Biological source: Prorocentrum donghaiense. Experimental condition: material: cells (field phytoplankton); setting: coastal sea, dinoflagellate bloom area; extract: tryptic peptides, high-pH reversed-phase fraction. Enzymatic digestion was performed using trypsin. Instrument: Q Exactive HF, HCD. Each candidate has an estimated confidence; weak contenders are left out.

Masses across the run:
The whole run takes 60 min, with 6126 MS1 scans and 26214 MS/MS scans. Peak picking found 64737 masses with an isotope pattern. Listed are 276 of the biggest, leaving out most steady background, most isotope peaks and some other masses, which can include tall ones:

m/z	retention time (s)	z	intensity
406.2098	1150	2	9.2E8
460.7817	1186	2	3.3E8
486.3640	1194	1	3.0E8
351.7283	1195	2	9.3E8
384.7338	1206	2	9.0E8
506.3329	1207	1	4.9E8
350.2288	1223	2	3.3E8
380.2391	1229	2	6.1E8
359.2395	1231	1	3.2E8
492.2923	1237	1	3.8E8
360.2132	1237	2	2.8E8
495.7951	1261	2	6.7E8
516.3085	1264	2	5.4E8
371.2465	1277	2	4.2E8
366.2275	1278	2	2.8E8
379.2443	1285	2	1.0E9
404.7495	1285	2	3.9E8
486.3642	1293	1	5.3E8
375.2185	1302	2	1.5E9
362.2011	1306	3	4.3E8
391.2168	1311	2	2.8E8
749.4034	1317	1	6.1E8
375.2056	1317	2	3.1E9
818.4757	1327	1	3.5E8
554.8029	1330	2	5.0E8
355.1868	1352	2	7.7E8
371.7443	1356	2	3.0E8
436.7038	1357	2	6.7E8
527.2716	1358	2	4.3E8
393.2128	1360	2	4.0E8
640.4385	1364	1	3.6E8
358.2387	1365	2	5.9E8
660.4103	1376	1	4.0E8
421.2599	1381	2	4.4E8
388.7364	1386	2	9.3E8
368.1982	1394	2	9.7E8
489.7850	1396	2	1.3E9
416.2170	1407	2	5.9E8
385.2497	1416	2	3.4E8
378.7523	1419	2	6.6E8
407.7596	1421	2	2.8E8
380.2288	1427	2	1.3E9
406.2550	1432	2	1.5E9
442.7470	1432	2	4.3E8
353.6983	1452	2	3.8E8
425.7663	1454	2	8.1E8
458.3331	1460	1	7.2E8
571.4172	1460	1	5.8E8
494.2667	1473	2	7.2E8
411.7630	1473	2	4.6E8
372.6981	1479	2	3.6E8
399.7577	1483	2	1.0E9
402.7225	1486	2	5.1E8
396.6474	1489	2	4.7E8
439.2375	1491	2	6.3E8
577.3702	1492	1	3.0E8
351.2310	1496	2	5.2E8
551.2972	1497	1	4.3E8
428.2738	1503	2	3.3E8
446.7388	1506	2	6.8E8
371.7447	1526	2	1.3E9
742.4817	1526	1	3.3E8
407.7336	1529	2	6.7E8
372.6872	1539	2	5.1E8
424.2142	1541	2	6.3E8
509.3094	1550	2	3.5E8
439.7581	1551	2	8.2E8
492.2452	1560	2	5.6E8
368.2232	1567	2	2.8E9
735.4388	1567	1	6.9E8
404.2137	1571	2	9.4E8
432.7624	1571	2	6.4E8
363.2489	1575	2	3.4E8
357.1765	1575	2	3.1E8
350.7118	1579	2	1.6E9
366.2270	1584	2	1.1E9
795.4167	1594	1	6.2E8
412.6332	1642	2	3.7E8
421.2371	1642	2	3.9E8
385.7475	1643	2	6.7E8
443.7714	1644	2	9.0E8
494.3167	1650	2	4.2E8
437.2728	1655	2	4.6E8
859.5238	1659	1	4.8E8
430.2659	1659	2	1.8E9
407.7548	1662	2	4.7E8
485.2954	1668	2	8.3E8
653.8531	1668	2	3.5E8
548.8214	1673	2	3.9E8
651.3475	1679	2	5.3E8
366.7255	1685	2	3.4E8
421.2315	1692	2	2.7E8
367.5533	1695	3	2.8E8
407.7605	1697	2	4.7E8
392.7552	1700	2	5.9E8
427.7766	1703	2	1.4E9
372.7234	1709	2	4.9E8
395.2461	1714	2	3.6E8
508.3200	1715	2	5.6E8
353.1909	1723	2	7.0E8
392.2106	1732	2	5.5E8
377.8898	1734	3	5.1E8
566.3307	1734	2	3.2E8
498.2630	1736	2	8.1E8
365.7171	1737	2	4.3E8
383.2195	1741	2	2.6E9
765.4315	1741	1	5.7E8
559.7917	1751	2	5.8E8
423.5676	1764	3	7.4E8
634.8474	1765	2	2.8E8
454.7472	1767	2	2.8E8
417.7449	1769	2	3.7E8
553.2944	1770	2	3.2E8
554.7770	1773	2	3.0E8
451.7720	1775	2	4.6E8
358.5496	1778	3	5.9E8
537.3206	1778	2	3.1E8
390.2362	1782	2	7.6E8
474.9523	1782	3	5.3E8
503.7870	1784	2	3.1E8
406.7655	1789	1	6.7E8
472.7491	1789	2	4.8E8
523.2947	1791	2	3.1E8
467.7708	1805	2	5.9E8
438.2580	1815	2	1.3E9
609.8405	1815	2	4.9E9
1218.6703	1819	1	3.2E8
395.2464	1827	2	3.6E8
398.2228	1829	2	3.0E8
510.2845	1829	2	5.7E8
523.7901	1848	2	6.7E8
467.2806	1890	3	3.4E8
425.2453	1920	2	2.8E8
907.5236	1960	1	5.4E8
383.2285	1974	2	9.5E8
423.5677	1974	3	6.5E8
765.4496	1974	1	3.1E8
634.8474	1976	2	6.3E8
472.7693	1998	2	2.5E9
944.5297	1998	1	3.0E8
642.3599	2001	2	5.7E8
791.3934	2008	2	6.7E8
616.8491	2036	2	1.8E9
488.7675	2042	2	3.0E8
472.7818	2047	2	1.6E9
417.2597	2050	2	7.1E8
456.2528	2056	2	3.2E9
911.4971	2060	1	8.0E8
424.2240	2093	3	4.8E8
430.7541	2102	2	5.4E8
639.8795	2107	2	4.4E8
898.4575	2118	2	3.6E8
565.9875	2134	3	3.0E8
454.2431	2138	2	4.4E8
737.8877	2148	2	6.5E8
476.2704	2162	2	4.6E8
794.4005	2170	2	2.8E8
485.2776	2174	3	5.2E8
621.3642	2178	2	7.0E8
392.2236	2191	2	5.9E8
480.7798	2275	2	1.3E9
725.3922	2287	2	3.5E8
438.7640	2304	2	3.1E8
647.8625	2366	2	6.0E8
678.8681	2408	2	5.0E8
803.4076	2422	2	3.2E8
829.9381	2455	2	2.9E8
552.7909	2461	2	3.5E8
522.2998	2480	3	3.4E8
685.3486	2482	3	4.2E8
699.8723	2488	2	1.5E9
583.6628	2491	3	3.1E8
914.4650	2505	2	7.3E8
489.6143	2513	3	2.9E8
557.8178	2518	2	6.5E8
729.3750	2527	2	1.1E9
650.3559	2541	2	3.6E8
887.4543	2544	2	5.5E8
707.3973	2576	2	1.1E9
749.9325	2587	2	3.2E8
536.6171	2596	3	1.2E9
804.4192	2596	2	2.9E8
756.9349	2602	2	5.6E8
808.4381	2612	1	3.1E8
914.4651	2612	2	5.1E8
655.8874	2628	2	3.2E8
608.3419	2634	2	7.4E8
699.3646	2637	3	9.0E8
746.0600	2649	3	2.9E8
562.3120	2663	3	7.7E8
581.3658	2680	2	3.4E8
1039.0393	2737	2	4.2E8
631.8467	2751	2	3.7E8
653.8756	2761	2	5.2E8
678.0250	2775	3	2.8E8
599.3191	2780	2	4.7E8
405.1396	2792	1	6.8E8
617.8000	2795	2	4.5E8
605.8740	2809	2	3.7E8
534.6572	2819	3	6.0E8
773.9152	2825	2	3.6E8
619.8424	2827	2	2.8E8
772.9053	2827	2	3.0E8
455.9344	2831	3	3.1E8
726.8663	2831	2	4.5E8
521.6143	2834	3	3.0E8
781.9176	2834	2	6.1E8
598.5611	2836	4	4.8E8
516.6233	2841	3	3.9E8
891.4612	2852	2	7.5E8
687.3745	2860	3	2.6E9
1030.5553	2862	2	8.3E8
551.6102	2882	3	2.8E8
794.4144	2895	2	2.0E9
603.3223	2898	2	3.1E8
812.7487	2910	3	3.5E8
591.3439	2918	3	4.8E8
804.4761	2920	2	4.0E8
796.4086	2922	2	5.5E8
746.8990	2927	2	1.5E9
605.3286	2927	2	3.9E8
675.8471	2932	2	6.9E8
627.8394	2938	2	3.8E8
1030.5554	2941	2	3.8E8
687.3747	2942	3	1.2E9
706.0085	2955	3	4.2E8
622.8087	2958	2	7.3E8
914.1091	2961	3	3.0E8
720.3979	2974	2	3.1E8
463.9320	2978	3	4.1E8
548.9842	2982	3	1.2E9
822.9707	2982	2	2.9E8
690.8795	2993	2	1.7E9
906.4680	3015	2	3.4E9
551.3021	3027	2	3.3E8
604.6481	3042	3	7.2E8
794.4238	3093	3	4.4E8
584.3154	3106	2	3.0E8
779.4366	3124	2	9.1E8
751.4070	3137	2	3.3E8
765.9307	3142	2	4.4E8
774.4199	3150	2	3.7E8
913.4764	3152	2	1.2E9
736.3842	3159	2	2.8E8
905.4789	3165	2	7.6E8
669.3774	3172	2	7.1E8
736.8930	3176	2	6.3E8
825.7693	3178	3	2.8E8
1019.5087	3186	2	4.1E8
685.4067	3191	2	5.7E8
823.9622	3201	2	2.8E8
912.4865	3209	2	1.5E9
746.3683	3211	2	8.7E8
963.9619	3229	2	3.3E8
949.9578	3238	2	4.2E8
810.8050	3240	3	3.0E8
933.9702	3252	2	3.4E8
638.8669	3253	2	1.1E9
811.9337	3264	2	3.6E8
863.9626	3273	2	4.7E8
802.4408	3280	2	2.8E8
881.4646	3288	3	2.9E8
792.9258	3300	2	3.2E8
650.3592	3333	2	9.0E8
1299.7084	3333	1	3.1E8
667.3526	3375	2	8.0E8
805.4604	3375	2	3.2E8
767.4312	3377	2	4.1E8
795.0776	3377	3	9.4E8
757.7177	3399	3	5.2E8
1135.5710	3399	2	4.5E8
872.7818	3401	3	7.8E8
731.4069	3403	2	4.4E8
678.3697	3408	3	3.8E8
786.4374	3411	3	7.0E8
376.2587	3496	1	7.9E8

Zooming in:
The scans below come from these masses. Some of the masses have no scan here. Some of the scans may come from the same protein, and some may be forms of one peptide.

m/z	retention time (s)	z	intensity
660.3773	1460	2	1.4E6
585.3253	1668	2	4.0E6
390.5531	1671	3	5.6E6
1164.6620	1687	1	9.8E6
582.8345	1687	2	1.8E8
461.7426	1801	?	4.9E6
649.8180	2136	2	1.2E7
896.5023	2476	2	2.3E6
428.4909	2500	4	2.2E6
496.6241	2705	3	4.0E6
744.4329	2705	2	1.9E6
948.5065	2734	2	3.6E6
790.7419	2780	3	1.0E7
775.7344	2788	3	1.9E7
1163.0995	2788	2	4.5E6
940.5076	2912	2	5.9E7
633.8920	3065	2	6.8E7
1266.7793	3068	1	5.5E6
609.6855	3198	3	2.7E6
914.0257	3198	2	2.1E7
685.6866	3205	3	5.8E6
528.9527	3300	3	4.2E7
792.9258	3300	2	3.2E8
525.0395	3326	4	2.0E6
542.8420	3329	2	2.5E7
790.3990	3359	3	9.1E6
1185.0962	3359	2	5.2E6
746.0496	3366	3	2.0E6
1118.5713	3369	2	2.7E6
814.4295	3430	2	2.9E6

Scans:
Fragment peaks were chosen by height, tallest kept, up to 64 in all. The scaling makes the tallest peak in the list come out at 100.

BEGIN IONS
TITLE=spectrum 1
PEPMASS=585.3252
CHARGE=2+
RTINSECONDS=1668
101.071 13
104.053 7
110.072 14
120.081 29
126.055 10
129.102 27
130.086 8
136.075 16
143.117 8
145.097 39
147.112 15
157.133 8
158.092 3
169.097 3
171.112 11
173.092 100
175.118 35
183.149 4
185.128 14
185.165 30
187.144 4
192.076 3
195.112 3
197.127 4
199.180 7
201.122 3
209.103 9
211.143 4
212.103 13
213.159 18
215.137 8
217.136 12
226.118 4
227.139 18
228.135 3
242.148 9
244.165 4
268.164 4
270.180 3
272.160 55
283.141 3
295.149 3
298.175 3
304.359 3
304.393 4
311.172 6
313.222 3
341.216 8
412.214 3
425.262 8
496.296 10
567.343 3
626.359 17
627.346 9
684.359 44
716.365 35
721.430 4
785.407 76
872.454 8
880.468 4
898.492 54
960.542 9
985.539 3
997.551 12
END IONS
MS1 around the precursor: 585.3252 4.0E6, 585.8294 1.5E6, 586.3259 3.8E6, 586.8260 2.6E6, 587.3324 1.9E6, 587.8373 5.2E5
Possible sequences:
1) TAVLTGMALHR | 0.99
Peak identities:
Imm-M	104.053
Imm-H	110.072
internal AV-CO	143.117
a2	145.097
internal AL-CO	157.133
y1-NH3	158.092
internal AV	171.112
b2	173.092
y1	175.118
internal AL	185.128
internal VL-CO	185.165
internal LT-CO	187.144
internal LT-H2O	197.127
internal VL	213.159
internal LT	215.137
a3	244.165
b3	272.160
y2-NH3	295.149
y3	425.262
y4	496.296
y6	684.359
y7	785.407
y8	898.492
y9	997.551

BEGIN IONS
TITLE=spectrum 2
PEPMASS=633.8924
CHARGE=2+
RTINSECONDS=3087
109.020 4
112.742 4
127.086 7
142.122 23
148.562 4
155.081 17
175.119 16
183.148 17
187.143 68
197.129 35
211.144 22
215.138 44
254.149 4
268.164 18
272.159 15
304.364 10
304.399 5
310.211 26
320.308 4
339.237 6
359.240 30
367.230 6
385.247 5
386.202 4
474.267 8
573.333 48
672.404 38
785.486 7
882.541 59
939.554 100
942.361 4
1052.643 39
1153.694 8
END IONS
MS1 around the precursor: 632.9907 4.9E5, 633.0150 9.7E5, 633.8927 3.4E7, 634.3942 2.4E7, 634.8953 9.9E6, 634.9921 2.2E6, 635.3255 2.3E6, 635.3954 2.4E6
Possible sequences:
1) ITIGPLVVDALR | 0.99
Peak identities:
internal GP-CO	127.086
internal GP	155.081
y1	175.119
internal PL-CO	183.148
a2	187.143
b2-H2O	197.129
internal PL	211.144
b2	215.138
internal TIG-H2O	254.149
internal IGP	268.164
internal TIG	272.159
b3-H2O	310.211
y3	359.240
b4-H2O	367.230
b4	385.247
y4	474.267
y5	573.333
y6	672.404
y7	785.486
y8	882.541
y9	939.554
y10	1052.643
y11	1153.694

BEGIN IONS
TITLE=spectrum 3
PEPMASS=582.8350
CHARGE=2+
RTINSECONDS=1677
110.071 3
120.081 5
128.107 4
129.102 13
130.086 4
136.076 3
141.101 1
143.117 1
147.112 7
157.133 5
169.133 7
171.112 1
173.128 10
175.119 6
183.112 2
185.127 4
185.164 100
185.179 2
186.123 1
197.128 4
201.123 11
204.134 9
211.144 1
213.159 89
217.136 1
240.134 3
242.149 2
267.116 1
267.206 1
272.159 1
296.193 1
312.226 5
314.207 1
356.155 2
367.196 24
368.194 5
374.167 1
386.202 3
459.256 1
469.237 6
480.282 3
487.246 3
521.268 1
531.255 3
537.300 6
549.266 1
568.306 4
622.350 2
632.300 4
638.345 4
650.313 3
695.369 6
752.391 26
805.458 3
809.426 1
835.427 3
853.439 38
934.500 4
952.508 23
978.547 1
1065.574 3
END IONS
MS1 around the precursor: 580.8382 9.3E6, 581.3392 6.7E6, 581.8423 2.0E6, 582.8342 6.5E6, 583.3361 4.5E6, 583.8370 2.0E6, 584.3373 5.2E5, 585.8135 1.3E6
Possible sequences:
1) VLVTGGTGLYGK | 0.99
Peak identities:
y1-H2O	129.102
y1-NH3	130.086
Imm-Y	136.076
internal GL-CO	143.117
y1	147.112
internal GL	171.112
internal VT-CO	173.128
internal VT-H2O	183.112
a2	185.164
y2-H2O	186.123
internal VT	201.123
y2	204.134
b2	213.159
internal TGL	272.159
internal LVT-H2O	296.193
b3	312.226
internal LVT	314.207
y3	367.196
y4	480.282
y5	537.300
y6	638.345
y7	695.369
y8	752.391
y9-H2O	835.427
y9	853.439
y10-H2O	934.500
y10	952.508

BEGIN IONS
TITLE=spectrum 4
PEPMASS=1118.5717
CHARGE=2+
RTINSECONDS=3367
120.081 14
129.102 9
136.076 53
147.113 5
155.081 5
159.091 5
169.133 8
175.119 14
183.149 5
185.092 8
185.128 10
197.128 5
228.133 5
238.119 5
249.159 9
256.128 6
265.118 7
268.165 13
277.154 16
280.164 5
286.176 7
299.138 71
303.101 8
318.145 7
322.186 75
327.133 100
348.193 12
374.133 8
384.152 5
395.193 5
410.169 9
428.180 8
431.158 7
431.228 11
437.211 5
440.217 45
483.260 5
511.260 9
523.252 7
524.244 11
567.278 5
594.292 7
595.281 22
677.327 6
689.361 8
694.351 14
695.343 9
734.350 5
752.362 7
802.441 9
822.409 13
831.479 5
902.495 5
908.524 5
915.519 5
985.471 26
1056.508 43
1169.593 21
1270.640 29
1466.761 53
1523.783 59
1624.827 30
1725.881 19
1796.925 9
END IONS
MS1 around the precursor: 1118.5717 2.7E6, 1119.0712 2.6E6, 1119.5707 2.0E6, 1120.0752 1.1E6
Possible sequences:
1) YYLATTGPVTIAYQVASDFR | 0.99
Peak identities:
Imm-F	120.081
Imm-Y	136.076
internal GP	155.081
internal PV-CO	169.133
y1	175.119
internal LA	185.128
internal PV	197.128
internal QV	228.133
internal TGP-H2O	238.119
internal YL-CO	249.159
internal TGP	256.128
internal LAT-H2O	268.165
internal YL	277.154
internal LAT	286.176
a2	299.138
y2	322.186
b2	327.133
internal YLA	348.193
y3	437.211
b3	440.217
y4	524.244
b5-H2O	594.292
y5	595.281
y6-NH3	677.327
y6	694.351
b6-H2O	695.343
b7-H2O	752.362
y7	822.409
y8	985.471
y9	1056.508
y10	1169.593
y11	1270.640
y13	1466.761
y14	1523.783
y15	1624.827
y16	1725.881
y17	1796.925

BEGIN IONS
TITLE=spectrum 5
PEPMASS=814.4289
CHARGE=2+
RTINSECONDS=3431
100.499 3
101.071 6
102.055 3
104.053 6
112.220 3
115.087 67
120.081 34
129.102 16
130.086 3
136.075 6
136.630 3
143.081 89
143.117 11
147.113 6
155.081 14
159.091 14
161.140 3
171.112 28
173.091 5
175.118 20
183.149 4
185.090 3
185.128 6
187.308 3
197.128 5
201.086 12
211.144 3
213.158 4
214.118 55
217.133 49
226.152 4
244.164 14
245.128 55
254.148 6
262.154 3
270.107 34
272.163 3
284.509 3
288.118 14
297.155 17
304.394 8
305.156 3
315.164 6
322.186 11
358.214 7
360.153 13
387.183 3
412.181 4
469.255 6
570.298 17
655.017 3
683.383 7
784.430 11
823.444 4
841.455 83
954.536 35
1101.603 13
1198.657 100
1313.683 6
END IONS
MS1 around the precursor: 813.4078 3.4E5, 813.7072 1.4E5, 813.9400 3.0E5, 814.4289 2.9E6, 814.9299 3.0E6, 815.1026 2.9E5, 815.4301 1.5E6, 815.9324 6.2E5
Possible sequences:
1) (+43.01)-VATDPFIGTLTFFR | 0.85
2) other | 0.15
Peak identities:
a1	115.087
Imm-F	120.081
b1	143.081
internal IG-CO	143.117
internal AT-H2O	155.081
internal IG	171.112
internal AT	173.091
y1	175.118
b2	214.118
internal PF-CO	217.133
internal PF	245.128
internal ATD-H2O	270.107
internal ATD	288.118
b3-H2O	297.155
y2-NH3	305.156
b3	315.164
y2	322.186
internal PFI	358.214
internal DPF	360.153
b4-H2O	412.181
y3	469.255
y4	570.298
y5	683.383
y6	784.430
y7-H2O	823.444
y7	841.455
y8	954.536
y9	1101.603
y10	1198.657
y11	1313.683

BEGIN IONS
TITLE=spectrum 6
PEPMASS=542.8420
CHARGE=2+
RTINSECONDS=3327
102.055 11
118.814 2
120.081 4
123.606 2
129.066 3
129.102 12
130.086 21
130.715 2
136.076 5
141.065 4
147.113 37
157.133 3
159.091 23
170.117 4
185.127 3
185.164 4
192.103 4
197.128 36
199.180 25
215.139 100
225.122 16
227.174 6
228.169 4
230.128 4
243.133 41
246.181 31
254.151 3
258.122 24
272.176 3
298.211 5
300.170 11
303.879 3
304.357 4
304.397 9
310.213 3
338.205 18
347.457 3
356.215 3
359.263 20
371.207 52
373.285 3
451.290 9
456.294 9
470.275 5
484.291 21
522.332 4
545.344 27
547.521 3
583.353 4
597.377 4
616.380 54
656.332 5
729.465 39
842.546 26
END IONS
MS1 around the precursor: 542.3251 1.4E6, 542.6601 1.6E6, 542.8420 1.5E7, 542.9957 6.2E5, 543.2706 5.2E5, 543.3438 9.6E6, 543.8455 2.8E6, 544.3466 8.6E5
Possible sequences:
1) ELLLAWLVK | 0.99
Peak identities:
a1	102.055
y1-H2O	129.102
y1-NH3	130.086
y1	147.113
internal LA-CO	157.133
Imm-W	159.091
internal LA	185.127
internal LL-CO	199.180
a2	215.139
b2-H2O	225.122
internal LL	227.174
y2-H2O	228.169
internal AW-CO	230.128
b2	243.133
y2	246.181
internal AW	258.122
internal WL-CO	272.176
internal LLA	298.211
internal WL	300.170
b3-H2O	338.205
b3	356.215
y3	359.263
internal LAW	371.207
b4-H2O	451.290
internal AWLV	470.275
internal LLAW	484.291
b5-H2O	522.332
y4	545.344
y5	616.380
y6	729.465
y7	842.546

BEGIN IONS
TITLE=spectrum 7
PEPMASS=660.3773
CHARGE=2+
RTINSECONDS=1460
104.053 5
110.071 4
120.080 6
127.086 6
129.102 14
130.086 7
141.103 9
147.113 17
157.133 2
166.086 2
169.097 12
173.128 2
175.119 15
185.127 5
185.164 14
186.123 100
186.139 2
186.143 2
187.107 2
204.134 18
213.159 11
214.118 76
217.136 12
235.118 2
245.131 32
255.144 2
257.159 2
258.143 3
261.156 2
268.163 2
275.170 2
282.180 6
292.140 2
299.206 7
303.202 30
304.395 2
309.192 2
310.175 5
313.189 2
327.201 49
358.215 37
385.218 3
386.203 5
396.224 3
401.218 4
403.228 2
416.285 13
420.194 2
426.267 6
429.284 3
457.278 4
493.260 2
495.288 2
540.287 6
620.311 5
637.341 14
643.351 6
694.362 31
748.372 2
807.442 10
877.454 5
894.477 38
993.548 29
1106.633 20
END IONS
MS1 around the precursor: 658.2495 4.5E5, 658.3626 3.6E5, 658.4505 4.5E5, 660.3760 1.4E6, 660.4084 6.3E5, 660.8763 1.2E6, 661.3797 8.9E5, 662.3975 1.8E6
Possible sequences:
1) NVLVSIGPHQQK | 0.99
Peak identities:
Imm-H	110.071
y1-H2O	129.102
y1-NH3	130.086
y1	147.113
internal VS-H2O	169.097
internal VL-CO	185.164
a2	186.123
internal VS	187.107
internal VL	213.159
b2	214.118
internal PH	235.118
y2-H2O	257.159
y2-NH3	258.143
internal IGP	268.163
y2	275.170
internal GPH	292.140
a3	299.206
b3-H2O	309.192
b3-NH3	310.175
b3	327.201
y3-H2O	385.218
y3-NH3	386.203
y3	403.228
b4	426.267
b5-H2O	495.288
y4	540.287
y5-NH3	620.311
y5	637.341
y6	694.362
y7	807.442
y8-NH3	877.454
y8	894.477
y9	993.548
y10	1106.633

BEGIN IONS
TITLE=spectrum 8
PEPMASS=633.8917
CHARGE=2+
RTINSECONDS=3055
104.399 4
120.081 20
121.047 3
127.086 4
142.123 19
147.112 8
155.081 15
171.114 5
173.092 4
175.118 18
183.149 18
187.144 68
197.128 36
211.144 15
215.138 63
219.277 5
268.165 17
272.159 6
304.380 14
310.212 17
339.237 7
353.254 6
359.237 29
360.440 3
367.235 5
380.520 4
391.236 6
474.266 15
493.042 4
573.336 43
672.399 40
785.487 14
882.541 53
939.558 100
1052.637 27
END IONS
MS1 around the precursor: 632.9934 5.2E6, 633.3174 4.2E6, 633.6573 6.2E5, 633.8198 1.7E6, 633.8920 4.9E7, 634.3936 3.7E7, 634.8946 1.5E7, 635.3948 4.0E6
Same precursor as scan 2. The peaks in common include that scan's y3, y4, y5, y6, y7, y8, y9 and y10.
Possible sequences:
1) ITIGPLVVDALR | 0.99
Peak identities:
internal GP-CO	127.086
internal GP	155.081
internal IG	171.114
y1	175.118
internal PL-CO	183.149
a2	187.144
b2-H2O	197.128
internal PL	211.144
b2	215.138
internal IGP	268.165
internal TIG	272.159
b3-H2O	310.212
y3	359.237
b4-H2O	367.235
y4	474.266
y5	573.336
y6	672.399
y7	785.487
y8	882.541
y9	939.558
y10	1052.637

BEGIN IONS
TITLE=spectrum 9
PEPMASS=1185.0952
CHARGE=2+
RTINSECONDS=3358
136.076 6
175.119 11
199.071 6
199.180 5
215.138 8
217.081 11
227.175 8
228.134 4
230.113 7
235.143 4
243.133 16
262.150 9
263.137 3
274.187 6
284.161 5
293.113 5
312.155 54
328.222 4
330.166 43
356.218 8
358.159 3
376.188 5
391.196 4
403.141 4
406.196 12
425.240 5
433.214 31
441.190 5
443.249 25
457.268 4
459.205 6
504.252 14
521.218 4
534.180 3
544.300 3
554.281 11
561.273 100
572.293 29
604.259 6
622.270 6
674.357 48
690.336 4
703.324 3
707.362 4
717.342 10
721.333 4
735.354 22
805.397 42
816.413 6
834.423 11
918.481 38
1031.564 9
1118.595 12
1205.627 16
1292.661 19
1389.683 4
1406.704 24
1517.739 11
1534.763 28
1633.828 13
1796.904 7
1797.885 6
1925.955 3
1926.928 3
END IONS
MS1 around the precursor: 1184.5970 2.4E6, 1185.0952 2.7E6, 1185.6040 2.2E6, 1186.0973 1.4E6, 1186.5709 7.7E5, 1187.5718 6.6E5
Possible sequences:
1) DTLLEYVQP(+15.99)SSSILMLGAGNSR selected as M+2 | 0.99
Peak identities:
Imm-Y	136.076
y1	175.119
b2-H2O	199.071
internal LL-CO	199.180
internal TL	215.138
b2	217.081
internal LL	227.175
internal VQ	228.134
internal YV-CO	235.143
internal LE	243.133
y2	262.150
internal YV	263.137
internal EY	293.113
b3-H2O	312.155
internal TLL	328.222
b3	330.166
internal LLE	356.218
internal YVQ	391.196
internal LEY	406.196
b4-H2O	425.240
y4	433.214
b4	443.249
internal TLLE	457.268
y5	504.252
a5	544.300
b5-H2O	554.281
y6	561.273
b5	572.293
y7	674.357
a6	707.362
b6-H2O	717.342
b6	735.354
y8	805.397
b7-H2O	816.413
b7	834.423
y9	918.481
y10	1031.564
y11	1118.595
y12	1205.627
y13	1292.661

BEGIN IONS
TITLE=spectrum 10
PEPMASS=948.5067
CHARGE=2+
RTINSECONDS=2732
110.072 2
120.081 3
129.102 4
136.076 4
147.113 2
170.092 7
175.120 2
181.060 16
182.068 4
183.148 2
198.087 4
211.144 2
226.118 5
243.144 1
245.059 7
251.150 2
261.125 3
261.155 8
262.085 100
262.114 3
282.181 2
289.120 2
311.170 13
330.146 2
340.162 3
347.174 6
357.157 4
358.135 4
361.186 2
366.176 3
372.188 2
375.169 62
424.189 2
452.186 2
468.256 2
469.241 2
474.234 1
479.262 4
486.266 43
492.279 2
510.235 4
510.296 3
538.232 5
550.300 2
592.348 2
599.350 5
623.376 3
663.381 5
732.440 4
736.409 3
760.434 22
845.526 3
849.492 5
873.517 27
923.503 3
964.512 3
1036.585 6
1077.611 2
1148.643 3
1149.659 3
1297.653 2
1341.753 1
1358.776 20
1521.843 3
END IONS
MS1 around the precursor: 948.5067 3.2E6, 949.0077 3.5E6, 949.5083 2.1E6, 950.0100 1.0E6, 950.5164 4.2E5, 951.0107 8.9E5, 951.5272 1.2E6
Possible sequences:
1) NM(+15.99)LYPLALDLHIPQNK | 0.75
2) other | 0.25
Peak identities:
Imm-H	110.072
y1-H2O	129.102
Imm-Y	136.076
y1	147.113
internal PL-CO	183.148
b2-CH4SO	198.087
internal PL	211.144
internal PQ	226.118
y2-H2O	243.144
b2-NH3	245.059
internal LH	251.150
internal M(+15.99)L	261.125
y2	261.155
b2	262.085
internal PLA	282.181
b3-CH4SO	311.170
internal PQN	340.162
a3	347.174
b3-H2O	357.157
internal DLH	366.176
y3-NH3	372.188
b3	375.169
internal M(+15.99)LY	424.189
y4-H2O	468.256
y4-NH3	469.241
b4-CH4SO	474.234
internal LDLH	479.262
y4	486.266
a4	510.235
b4	538.232
y5	599.350
internal PLALDL	623.376
y6	736.409
y7	849.492
y8	964.512
y9	1077.611
y10	1148.643
b11	1297.653
y12-NH3	1341.753
y12	1358.776
y13	1521.843

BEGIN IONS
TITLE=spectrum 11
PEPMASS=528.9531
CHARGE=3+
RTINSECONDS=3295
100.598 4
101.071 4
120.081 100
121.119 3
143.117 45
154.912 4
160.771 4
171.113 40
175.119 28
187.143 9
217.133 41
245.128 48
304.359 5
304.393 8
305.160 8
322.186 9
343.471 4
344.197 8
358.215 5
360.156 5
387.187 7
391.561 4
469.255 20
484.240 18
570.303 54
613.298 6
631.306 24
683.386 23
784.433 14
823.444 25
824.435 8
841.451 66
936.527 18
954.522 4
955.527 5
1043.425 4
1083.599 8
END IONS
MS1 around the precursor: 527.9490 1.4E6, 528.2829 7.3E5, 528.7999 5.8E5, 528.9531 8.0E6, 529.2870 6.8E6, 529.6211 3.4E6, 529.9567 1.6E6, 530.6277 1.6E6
Against scan 5, this peptide measures about 43.01 Da lighter. The peaks in common include that scan's y1, y2, y3, y4, y5, y6 and y7. Moved by the same mass: scan 5's b2 to 171.113.
Possible sequences:
1) VATDPFIGTLTFFR | 0.99
Peak identities:
Imm-F	120.081
a2	143.117
b2	171.113
y1	175.119
internal PF-CO	217.133
internal PF	245.128
y2-NH3	305.160
y2	322.186
internal PFI	358.215
internal DPF	360.156
b4	387.187
y3	469.255
b5	484.240
y4	570.303
b6-H2O	613.298
b6	631.306
y5	683.386
y6	784.433
y7-H2O	823.444
y7-NH3	824.435
y7	841.451
y8-H2O	936.527
y9-H2O	1083.599

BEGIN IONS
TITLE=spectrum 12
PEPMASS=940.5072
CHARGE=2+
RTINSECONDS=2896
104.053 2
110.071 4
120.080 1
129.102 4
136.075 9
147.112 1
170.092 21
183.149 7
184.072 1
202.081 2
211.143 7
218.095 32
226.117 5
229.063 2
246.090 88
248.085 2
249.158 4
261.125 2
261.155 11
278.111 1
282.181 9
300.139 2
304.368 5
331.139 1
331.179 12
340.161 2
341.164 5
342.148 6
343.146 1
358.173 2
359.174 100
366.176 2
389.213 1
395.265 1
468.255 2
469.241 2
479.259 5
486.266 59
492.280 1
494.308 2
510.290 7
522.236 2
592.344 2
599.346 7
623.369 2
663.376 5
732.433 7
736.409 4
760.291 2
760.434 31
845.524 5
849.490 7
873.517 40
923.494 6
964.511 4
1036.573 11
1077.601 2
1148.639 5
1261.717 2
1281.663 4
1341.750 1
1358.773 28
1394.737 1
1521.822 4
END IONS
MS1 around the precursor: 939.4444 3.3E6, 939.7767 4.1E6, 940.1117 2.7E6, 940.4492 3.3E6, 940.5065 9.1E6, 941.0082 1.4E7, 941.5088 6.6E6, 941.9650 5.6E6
Possible sequences:
1) NMLYPLALDLHIPQNK | 0.75
2) other | 0.25
Peak identities:
Imm-M	104.053
Imm-H	110.071
y1-H2O	129.102
Imm-Y	136.075
y1	147.112
internal PL-CO	183.149
internal PL	211.143
a2	218.095
internal PQ	226.117
b2-NH3	229.063
b2	246.090
internal YP	261.125
y2	261.155
internal PLA	282.181
a3	331.179
internal PQN	340.161
b3-H2O	341.164
b3-NH3	342.148
b3	359.174
internal DLH	366.176
y3	389.213
internal PLAL	395.265
y4-H2O	468.255
y4-NH3	469.241
internal LDLH	479.259
y4	486.266
internal PLALD	510.290
b4	522.236
y5	599.346
y6	736.409
y7	849.490
y8	964.511
y9	1077.601
y10	1148.639
y11	1261.717
b11	1281.663
y12-NH3	1341.750
y12	1358.773
b12	1394.737
y13	1521.822

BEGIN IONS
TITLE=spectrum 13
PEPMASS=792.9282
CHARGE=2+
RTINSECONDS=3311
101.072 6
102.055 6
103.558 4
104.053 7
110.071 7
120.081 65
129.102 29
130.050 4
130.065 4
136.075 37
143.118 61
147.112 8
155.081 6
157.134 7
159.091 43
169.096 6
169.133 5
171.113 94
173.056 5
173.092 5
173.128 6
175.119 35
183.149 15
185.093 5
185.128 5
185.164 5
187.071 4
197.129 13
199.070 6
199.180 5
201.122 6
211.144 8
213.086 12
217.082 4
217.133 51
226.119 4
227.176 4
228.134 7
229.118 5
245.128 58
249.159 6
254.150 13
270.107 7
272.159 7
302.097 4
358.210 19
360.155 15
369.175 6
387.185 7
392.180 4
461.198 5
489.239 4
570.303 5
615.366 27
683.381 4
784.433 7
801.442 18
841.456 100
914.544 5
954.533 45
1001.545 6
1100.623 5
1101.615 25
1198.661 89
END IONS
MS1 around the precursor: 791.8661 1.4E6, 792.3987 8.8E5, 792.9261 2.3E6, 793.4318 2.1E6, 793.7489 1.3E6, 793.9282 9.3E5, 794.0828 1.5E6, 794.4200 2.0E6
Same neutral mass as scan 11, in a different charge state and at about the same time. The peaks in common include scan 11's b2, b4, y1, y4, y5, y6 and y7.
Possible sequences:
1) VATDPFIGTLTFFR | 0.99
Peak identities:
Imm-F	120.081
a2	143.118
internal AT-H2O	155.081
b2	171.113
internal AT	173.092
y1	175.119
internal DP-CO	185.093
internal TD-H2O	199.070
internal DP	213.086
internal TD	217.082
internal PF-CO	217.133
internal PF	245.128
b3-H2O	254.150
b3	272.159
internal PFI	358.210
internal DPF	360.155
b4-H2O	369.175
b4	387.185
y4	570.303
y5	683.381
y6	784.433
y7	841.456
y8	954.533
y9	1101.615
y10	1198.661

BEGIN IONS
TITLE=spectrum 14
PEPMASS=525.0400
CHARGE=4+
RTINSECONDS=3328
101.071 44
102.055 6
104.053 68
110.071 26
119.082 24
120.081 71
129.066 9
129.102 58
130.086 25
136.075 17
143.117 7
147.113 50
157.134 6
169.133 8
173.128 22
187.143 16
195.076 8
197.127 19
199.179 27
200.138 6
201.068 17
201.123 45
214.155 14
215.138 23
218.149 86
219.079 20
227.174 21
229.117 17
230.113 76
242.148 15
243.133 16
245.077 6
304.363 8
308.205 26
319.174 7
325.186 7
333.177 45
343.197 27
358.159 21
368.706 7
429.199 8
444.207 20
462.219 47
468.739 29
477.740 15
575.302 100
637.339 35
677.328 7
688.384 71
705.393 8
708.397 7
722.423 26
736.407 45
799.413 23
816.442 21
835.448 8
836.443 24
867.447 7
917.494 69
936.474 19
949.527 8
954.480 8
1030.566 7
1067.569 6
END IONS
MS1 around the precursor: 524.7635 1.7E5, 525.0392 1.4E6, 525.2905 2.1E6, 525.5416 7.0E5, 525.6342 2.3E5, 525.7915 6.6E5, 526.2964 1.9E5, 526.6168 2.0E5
Possible sequences:
1) K(+14.02)HAASSGVMALITQIIEDAK | 0.70
2) other | 0.30
Peak identities:
Imm-Q	101.071
Imm-E	102.055
Imm-M	104.053
Imm-H	110.071
y1-H2O	129.102
y1-NH3	130.086
y1	147.113
internal IT-CO	187.143
internal IT-H2O	197.127
internal LI-CO	199.179
y2-H2O	200.138
y2-NH3	201.123
internal QI-CO	214.155
internal IT	215.138
y2	218.149
internal LI	227.174
internal TQ	230.113
internal QI	242.148
internal IE	243.133
internal ED	245.077
internal ITQ-H2O	325.186
y3	333.177
internal ITQ	343.197
internal IED	358.159
internal IEDA	429.199
y4-H2O	444.207
y4	462.219
b10-H2O++	468.739
b10++	477.740
y5	575.302
y6	688.384
y7-NH3	799.413
y7	816.442
y8	917.494
b10-H2O	936.474
b10	954.480
y9	1030.566
b11	1067.569

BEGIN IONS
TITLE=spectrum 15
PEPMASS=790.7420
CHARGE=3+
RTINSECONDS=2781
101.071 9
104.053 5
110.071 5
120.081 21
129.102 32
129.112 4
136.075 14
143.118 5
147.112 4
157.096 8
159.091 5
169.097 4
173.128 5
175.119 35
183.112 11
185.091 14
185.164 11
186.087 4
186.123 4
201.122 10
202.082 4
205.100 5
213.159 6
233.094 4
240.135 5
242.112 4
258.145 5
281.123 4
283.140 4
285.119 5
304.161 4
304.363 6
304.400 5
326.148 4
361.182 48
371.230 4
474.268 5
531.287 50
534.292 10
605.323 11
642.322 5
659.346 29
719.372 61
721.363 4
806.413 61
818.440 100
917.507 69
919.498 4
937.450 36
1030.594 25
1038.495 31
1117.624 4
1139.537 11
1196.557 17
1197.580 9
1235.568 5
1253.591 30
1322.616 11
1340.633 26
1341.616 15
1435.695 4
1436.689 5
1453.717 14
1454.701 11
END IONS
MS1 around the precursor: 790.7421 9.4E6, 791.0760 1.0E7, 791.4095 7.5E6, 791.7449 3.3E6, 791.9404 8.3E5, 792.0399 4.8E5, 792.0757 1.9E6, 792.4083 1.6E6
Possible sequences: unknown

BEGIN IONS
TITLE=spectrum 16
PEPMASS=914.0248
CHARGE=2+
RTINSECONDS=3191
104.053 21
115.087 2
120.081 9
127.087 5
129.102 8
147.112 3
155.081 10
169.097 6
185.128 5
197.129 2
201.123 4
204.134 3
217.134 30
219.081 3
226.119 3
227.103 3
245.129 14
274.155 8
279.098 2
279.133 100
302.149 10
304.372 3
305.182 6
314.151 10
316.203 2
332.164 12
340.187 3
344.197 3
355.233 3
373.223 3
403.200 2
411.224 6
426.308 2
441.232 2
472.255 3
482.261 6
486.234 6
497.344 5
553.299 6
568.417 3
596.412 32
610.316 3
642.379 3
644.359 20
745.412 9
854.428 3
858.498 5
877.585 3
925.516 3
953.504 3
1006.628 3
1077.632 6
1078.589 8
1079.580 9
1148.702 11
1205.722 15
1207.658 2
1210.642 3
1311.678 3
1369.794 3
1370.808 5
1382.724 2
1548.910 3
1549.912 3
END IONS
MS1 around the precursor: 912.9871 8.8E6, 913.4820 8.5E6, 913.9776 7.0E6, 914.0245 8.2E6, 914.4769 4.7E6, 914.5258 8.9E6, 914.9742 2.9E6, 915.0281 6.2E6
Possible sequences:
1) KLIAAVPALEAAGPFVPY | 0.90
Peak identities:
Imm-F	120.081
internal AGP	226.119
y2	279.133
internal GPF	302.149
internal PFV	344.197
internal IAAV	355.233
internal PALE	411.224
b4	426.308
internal PALEA	482.261
b5	497.344
internal PALEAA	553.299
a6	568.417
b6	596.412
b9	877.585
b10	1006.628
b12	1148.702
b13	1205.722
b16	1548.910
b16 iso1	1549.912

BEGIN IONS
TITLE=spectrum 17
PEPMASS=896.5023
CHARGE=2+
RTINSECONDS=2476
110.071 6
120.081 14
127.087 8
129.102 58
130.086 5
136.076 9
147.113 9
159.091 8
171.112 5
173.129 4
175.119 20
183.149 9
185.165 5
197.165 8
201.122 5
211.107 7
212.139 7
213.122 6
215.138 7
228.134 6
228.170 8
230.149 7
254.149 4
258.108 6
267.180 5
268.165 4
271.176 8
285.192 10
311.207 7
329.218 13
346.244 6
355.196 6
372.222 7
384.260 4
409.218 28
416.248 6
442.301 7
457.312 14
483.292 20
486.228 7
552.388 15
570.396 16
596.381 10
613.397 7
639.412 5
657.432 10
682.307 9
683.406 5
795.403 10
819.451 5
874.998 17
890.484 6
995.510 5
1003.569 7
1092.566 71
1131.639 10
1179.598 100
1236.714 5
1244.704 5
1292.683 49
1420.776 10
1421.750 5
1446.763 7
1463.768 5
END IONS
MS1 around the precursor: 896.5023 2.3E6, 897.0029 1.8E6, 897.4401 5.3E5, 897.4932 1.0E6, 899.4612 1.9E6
Possible sequences:
1) KTVK(+43.01)ISPSILSADFSR | 0.90
Peak identities:
Imm-F	120.081
internal TV-CO	173.129
y1	175.119
internal TV	201.122
b2-H2O	212.139
b2-NH3	213.122
b2	230.149
internal VK(+43.01)	271.176
internal K(+43.01)I	285.192
b3-H2O	311.207
b3	329.218
internal TVK(+43.01)	372.222
internal VK(+43.01)I	384.260
y3	409.218
b4-NH3	483.292
b5-NH3	596.381
b5	613.397
y6	682.307
b6-NH3	683.406
y7	795.403
y8-H2O	890.484
y9	995.510
y10	1092.566
y11	1179.598
y12	1292.683
y13-NH3	1446.763
y13	1463.768

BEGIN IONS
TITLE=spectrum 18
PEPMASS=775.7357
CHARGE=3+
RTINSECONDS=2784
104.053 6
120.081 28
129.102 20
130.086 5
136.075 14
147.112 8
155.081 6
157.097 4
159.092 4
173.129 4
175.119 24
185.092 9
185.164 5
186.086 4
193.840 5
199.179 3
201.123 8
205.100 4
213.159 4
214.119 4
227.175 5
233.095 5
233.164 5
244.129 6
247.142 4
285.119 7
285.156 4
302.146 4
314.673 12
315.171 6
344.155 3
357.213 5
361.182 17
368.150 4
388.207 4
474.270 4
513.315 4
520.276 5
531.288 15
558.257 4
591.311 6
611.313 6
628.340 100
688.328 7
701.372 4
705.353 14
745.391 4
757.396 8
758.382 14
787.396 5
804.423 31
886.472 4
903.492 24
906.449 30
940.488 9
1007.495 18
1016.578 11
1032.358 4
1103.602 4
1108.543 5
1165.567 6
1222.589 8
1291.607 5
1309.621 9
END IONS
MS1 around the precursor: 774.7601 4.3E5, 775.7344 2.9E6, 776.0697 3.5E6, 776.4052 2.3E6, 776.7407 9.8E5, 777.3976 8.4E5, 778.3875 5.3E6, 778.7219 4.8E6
Possible sequences:
1) KDLYANVVLSGGTTMFPGIGER | 0.99
Peak identities:
Imm-M	104.053
Imm-F	120.081
Imm-Y	136.075
internal PG	155.081
internal LS-CO	173.129
y1	175.119
internal VL-CO	185.164
internal AN	186.086
internal LS	201.123
internal TM-CO	205.100
internal VL	213.159
internal NV	214.119
internal TM	233.095
b2	244.129
internal ANV	285.156
y6++	314.673
y3-NH3	344.155
b3	357.213
y3	361.182
y7++	388.207
y4	474.270
b4	520.276
y5	531.288
b5	591.311
y6-NH3	611.313
y6	628.340
b6-NH3	688.328
b14-H2O++	701.372
b6	705.353
y7-H2O	757.396
y7-NH3	758.382
b7-NH3	787.396
b7	804.423
b8-NH3	886.472
b8	903.492
y8	906.449
y9	1007.495
b9	1016.578
b10	1103.602
y10	1108.543
y11	1165.567
y12	1222.589
y13-H2O	1291.607
y13	1309.621

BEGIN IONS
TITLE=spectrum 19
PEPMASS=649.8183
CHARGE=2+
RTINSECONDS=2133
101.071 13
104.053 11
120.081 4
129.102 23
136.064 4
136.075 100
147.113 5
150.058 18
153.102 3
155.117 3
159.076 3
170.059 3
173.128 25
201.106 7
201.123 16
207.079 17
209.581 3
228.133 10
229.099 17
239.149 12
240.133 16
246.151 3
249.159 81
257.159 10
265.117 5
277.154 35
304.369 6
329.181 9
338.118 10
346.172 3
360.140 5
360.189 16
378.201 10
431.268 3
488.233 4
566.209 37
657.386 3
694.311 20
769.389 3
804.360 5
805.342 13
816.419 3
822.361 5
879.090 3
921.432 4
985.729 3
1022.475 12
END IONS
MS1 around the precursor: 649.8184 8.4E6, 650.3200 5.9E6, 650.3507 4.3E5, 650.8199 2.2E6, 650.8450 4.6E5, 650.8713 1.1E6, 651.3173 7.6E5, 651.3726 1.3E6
Possible sequences:
1) IYTVQKPMMGM | 0.99
Peak identities:
Imm-Q	101.071
Imm-M	104.053
Imm-Y	136.075
y1	150.058
internal TV-CO	173.128
internal PM-CO	201.106
internal TV	201.123
y2	207.079
internal VQ	228.133
internal PM	229.099
a2	249.159
internal QK	257.159
internal YT	265.117
b2	277.154
internal TVQ	329.181
y3	338.118
internal PMM	360.140
b3-H2O	360.189
b3	378.201
internal KPMM	488.233
y5	566.209
y6	694.311
y7-NH3	805.342
y7	822.361
y8	921.432
y9	1022.475

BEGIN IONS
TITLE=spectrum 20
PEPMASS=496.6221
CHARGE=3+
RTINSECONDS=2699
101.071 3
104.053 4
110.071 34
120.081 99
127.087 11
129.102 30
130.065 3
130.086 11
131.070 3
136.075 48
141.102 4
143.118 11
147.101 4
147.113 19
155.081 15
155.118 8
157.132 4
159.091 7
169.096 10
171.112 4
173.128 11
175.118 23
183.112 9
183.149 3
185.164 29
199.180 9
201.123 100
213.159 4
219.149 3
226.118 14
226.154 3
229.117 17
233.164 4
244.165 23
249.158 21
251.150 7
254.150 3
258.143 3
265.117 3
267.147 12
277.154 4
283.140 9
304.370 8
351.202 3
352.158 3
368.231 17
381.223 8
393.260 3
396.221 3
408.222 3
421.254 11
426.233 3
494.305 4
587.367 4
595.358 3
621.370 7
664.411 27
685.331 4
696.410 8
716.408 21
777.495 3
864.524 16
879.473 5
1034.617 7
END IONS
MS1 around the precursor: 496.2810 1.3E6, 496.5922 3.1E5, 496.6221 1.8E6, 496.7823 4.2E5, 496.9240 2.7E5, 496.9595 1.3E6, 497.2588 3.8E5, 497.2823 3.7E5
Possible sequences:
1) N(+0.98)LGPAGISIGILHPK | 0.98
Peak identities:
Imm-H	110.071
y1-H2O	129.102
y1-NH3	130.086
y1	147.113
a2	201.123
internal GPA	226.118
y2-H2O	226.154
b2	229.117
y2	244.165
a3	258.143
internal GPAG	283.140
y3	381.223
internal GILH	421.254
internal PAGIS	426.233
y4	494.305
y13-H2O++	621.370
y6	664.411
y7	777.495
y8	864.524

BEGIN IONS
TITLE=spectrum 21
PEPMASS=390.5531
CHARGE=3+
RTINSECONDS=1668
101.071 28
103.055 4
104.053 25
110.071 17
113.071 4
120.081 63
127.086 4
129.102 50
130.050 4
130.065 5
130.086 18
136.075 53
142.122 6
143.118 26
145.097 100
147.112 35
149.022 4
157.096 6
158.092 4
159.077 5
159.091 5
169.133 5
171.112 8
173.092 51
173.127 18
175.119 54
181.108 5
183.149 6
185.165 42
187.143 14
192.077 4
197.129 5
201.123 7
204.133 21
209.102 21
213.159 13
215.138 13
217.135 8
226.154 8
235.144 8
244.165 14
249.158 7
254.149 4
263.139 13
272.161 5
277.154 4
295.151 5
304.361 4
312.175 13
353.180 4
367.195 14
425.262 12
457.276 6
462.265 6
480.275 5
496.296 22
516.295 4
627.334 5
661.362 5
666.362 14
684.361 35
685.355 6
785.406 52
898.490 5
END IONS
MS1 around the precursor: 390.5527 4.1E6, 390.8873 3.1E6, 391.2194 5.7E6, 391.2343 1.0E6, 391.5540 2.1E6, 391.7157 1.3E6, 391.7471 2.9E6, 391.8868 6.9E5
The same neutral mass as scan 1, in a different charge state and at about the same time. The peaks in common include that scan's b2, b3, y1, y3, y4, y6, y7 and y8.
Possible sequences:
1) TAVLTGMALHR | 0.99
Peak identities:
Imm-M	104.053
Imm-H	110.071
internal AV-CO	143.118
a2	145.097
y1-NH3	158.092
internal TG	159.077
internal AV	171.112
b2	173.092
y1	175.119
internal VL-CO	185.165
internal LT-CO	187.143
internal LT-H2O	197.129
internal VL	213.159
internal LT	215.138
a3	244.165
b3-H2O	254.149
b3	272.161
y2-NH3	295.151
y2	312.175
y3	425.262
y4	496.296
y5	627.334
y6	684.361
y7	785.406
y8	898.490

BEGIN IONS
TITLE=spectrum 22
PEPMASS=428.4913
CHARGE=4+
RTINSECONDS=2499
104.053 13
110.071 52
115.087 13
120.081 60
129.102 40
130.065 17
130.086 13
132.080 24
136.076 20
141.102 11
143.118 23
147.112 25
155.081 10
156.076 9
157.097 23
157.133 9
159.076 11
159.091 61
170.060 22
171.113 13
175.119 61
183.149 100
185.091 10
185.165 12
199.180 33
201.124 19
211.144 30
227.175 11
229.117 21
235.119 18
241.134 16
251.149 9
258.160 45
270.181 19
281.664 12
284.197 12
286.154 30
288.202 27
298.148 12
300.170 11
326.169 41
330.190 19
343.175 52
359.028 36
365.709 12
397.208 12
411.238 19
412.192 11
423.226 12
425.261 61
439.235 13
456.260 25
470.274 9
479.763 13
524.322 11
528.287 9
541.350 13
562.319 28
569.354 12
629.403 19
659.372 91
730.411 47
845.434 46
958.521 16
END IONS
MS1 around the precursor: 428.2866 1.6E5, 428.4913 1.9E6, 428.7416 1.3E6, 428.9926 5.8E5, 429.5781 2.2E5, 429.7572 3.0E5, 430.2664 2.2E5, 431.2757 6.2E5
Possible sequences:
1) WVGLLSPLDAPHHLR | 0.99
Peak identities:
Imm-H	110.071
internal VG-CO	129.102
internal GL-CO	143.118
internal VG	157.097
Imm-W	159.091
internal GL	171.113
y1	175.119
internal PL-CO	183.149
internal SP	185.091
internal LL-CO	199.180
internal LS	201.124
internal PL	211.144
internal LL	227.175
internal LD	229.117
internal PH	235.119
internal HL	251.149
a2	258.160
internal VGL	270.181
y4++	281.664
internal GLL	284.197
b2	286.154
y2	288.202
internal PLD	326.169
y5++	330.190
b3	343.175
y6++	365.709
internal PLDA	397.208
y7++	423.226
y3	425.261
b4	456.260
y8++	479.763
y9++	528.287
y4	562.319
y5	659.372
y6	730.411
y7	845.434
y8	958.521

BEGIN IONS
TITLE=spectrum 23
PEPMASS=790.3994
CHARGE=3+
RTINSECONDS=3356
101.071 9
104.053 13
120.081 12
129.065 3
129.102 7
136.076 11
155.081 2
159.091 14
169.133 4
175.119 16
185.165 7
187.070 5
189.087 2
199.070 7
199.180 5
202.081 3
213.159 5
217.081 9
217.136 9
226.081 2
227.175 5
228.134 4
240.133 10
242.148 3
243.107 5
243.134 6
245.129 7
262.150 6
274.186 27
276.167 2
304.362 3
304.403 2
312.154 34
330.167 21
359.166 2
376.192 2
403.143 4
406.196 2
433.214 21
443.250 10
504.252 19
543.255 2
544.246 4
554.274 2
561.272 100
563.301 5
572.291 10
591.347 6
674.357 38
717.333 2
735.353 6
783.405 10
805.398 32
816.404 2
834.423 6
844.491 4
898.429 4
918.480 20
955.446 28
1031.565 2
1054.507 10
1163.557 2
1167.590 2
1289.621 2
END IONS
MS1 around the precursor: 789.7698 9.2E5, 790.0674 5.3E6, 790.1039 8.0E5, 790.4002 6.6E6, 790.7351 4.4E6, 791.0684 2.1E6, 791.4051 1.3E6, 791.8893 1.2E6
Possible sequences:
1) DTLLEYVQP(+15.99)SSSILMLGAGNSR selected as M+2 | 0.99
Peak identities:
Imm-Q	101.071
Imm-M	104.053
internal GA	129.065
Imm-Y	136.076
y1	175.119
a2	189.087
b2-H2O	199.070
internal LL-CO	199.180
internal NS	202.081
b2	217.081
internal LM-CO	217.136
internal LL	227.175
internal VQ	228.134
internal LGA	242.148
internal AGN	243.107
internal LE	243.134
internal LM	245.129
y2	262.150
b3-H2O	312.154
b3	330.167
y3-NH3	359.166
y3	376.192
internal LEY	406.196
y4	433.214
b4	443.250
y5	504.252
y6-NH3	544.246
y6	561.272
b5	572.291
y7	674.357
b6	735.353
y8	805.398
b7	834.423
y9	918.480
y10	1031.565

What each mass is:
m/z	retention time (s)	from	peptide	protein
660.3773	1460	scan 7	NVLVSIGPHQQK	a variant or close relative of carbamoyl-phosphate synthase (ammonia) (A0ABN9PF76)
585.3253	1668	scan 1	TAVLTGMALHR	carbamoyl-phosphate synthase (ammonia) (A0ABN9PF76)
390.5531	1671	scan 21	TAVLTGMALHR	carbamoyl-phosphate synthase (ammonia) (A0ABN9PF76)
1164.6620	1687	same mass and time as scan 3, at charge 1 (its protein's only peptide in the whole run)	VLVTGGTGLYGK	GDP-L-fucose synthase (A0ABN9Y4F7) (rests on one peptide)
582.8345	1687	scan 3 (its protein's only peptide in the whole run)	VLVTGGTGLYGK	GDP-L-fucose synthase (A0ABN9Y4F7) (rests on one peptide)
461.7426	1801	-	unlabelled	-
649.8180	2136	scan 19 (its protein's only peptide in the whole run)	IYTVQKPMMGM	Methyltransferase type 11 domain-containing protein (A0ABN9T4M2) (rests on one peptide)
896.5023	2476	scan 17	KTVK(+43.01)ISPSILSADFSR	ribulose-phosphate 3-epimerase (A0ABN9PRF4)
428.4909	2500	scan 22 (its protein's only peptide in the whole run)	WVGLLSPLDAPHHLR	Uncharacterized protein (A0ABN9YG56) (rests on one peptide)
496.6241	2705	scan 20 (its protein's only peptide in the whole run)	N(+0.98)LGPAGISIGILHPK	phosphoserine transaminase (A0ABN9XR52) (rests on one peptide)
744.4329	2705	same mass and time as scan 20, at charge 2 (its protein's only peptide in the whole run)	N(+0.98)LGPAGISIGILHPK	phosphoserine transaminase (A0ABN9XR52) (rests on one peptide)
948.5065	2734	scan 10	NM(+15.99)LYPLALDLHIPQNK (uncertain)	-
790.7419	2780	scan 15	unlabelled	-
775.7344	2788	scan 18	KDLYANVVLSGGTTMFPGIGER	Actin (A0ABN9WKX6)
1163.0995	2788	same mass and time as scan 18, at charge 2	KDLYANVVLSGGTTMFPGIGER	Actin (A0ABN9WKX6)
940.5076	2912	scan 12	NMLYPLALDLHIPQNK (uncertain)	-
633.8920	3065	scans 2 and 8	ITIGPLVVDALR	ribulose-phosphate 3-epimerase (A0ABN9PRF4)
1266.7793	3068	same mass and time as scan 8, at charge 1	ITIGPLVVDALR	ribulose-phosphate 3-epimerase (A0ABN9PRF4)
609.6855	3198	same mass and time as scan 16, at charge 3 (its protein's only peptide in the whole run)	KLIAAVPALEAAGPFVPY	Sidoreflexin (A0ABN9VII3) (rests on one peptide)
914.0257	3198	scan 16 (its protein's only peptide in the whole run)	KLIAAVPALEAAGPFVPY	Sidoreflexin (A0ABN9VII3) (rests on one peptide)
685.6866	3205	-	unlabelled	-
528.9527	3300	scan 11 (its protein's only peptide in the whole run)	VATDPFIGTLTFFR	Translation elongation factor EFG/EF2 domain-containing protein (A0ABN9SKN4) (rests on one peptide)
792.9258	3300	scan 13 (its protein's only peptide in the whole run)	VATDPFIGTLTFFR	Translation elongation factor EFG/EF2 domain-containing protein (A0ABN9SKN4) (rests on one peptide)
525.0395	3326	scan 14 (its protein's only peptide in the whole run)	K(+14.02)HAASSGVMALITQIIEDAK (uncertain)	Uncharacterized protein (A0ABN9Q5C0), if the peptide is right (rests on one peptide)
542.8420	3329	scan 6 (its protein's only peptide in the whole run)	ELLLAWLVK	RNA helicase (A0ABN9WC76) (rests on one peptide)
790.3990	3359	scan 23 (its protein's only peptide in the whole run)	DTLLEYVQP(+15.99)SSSILMLGAGNSR selected as M+2	Methyltransferase type 11 domain-containing protein (A0ABN9T4M2) (rests on one peptide)
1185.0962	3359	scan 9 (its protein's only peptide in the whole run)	DTLLEYVQP(+15.99)SSSILMLGAGNSR selected as M+2	Methyltransferase type 11 domain-containing protein (A0ABN9T4M2) (rests on one peptide)
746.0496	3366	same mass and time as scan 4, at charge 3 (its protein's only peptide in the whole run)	YYLATTGPVTIAYQVASDFR	Uncharacterized protein (A0ABN9RYM9) (rests on one peptide)
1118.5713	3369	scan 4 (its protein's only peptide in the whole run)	YYLATTGPVTIAYQVASDFR	Uncharacterized protein (A0ABN9RYM9) (rests on one peptide)
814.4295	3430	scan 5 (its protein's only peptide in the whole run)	(+43.01)-VATDPFIGTLTFFR	Translation elongation factor EFG/EF2 domain-containing protein (A0ABN9SKN4) (rests on one peptide)

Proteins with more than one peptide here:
- Scans 1, 7 and 21: 2 peptides of carbamoyl-phosphate synthase (ammonia) (PCOR1329_LOCUS538, A0ABN9PF76, Prorocentrum cordatum) or of its close relatives.
- Scans 2, 8 and 17: 2 peptides of ribulose-phosphate 3-epimerase (PCOR1329_LOCUS3446, A0ABN9PRF4, Prorocentrum cordatum). These scans cover residues 105-120 and 150-161 of its 330 residues.
- Scans 9, 19 and 23: 2 peptides of Methyltransferase type 11 domain-containing protein (PCOR1329_LOCUS35508, A0ABN9T4M2, Prorocentrum cordatum). These scans cover residues 32-53 and 171-181 of its 211 residues.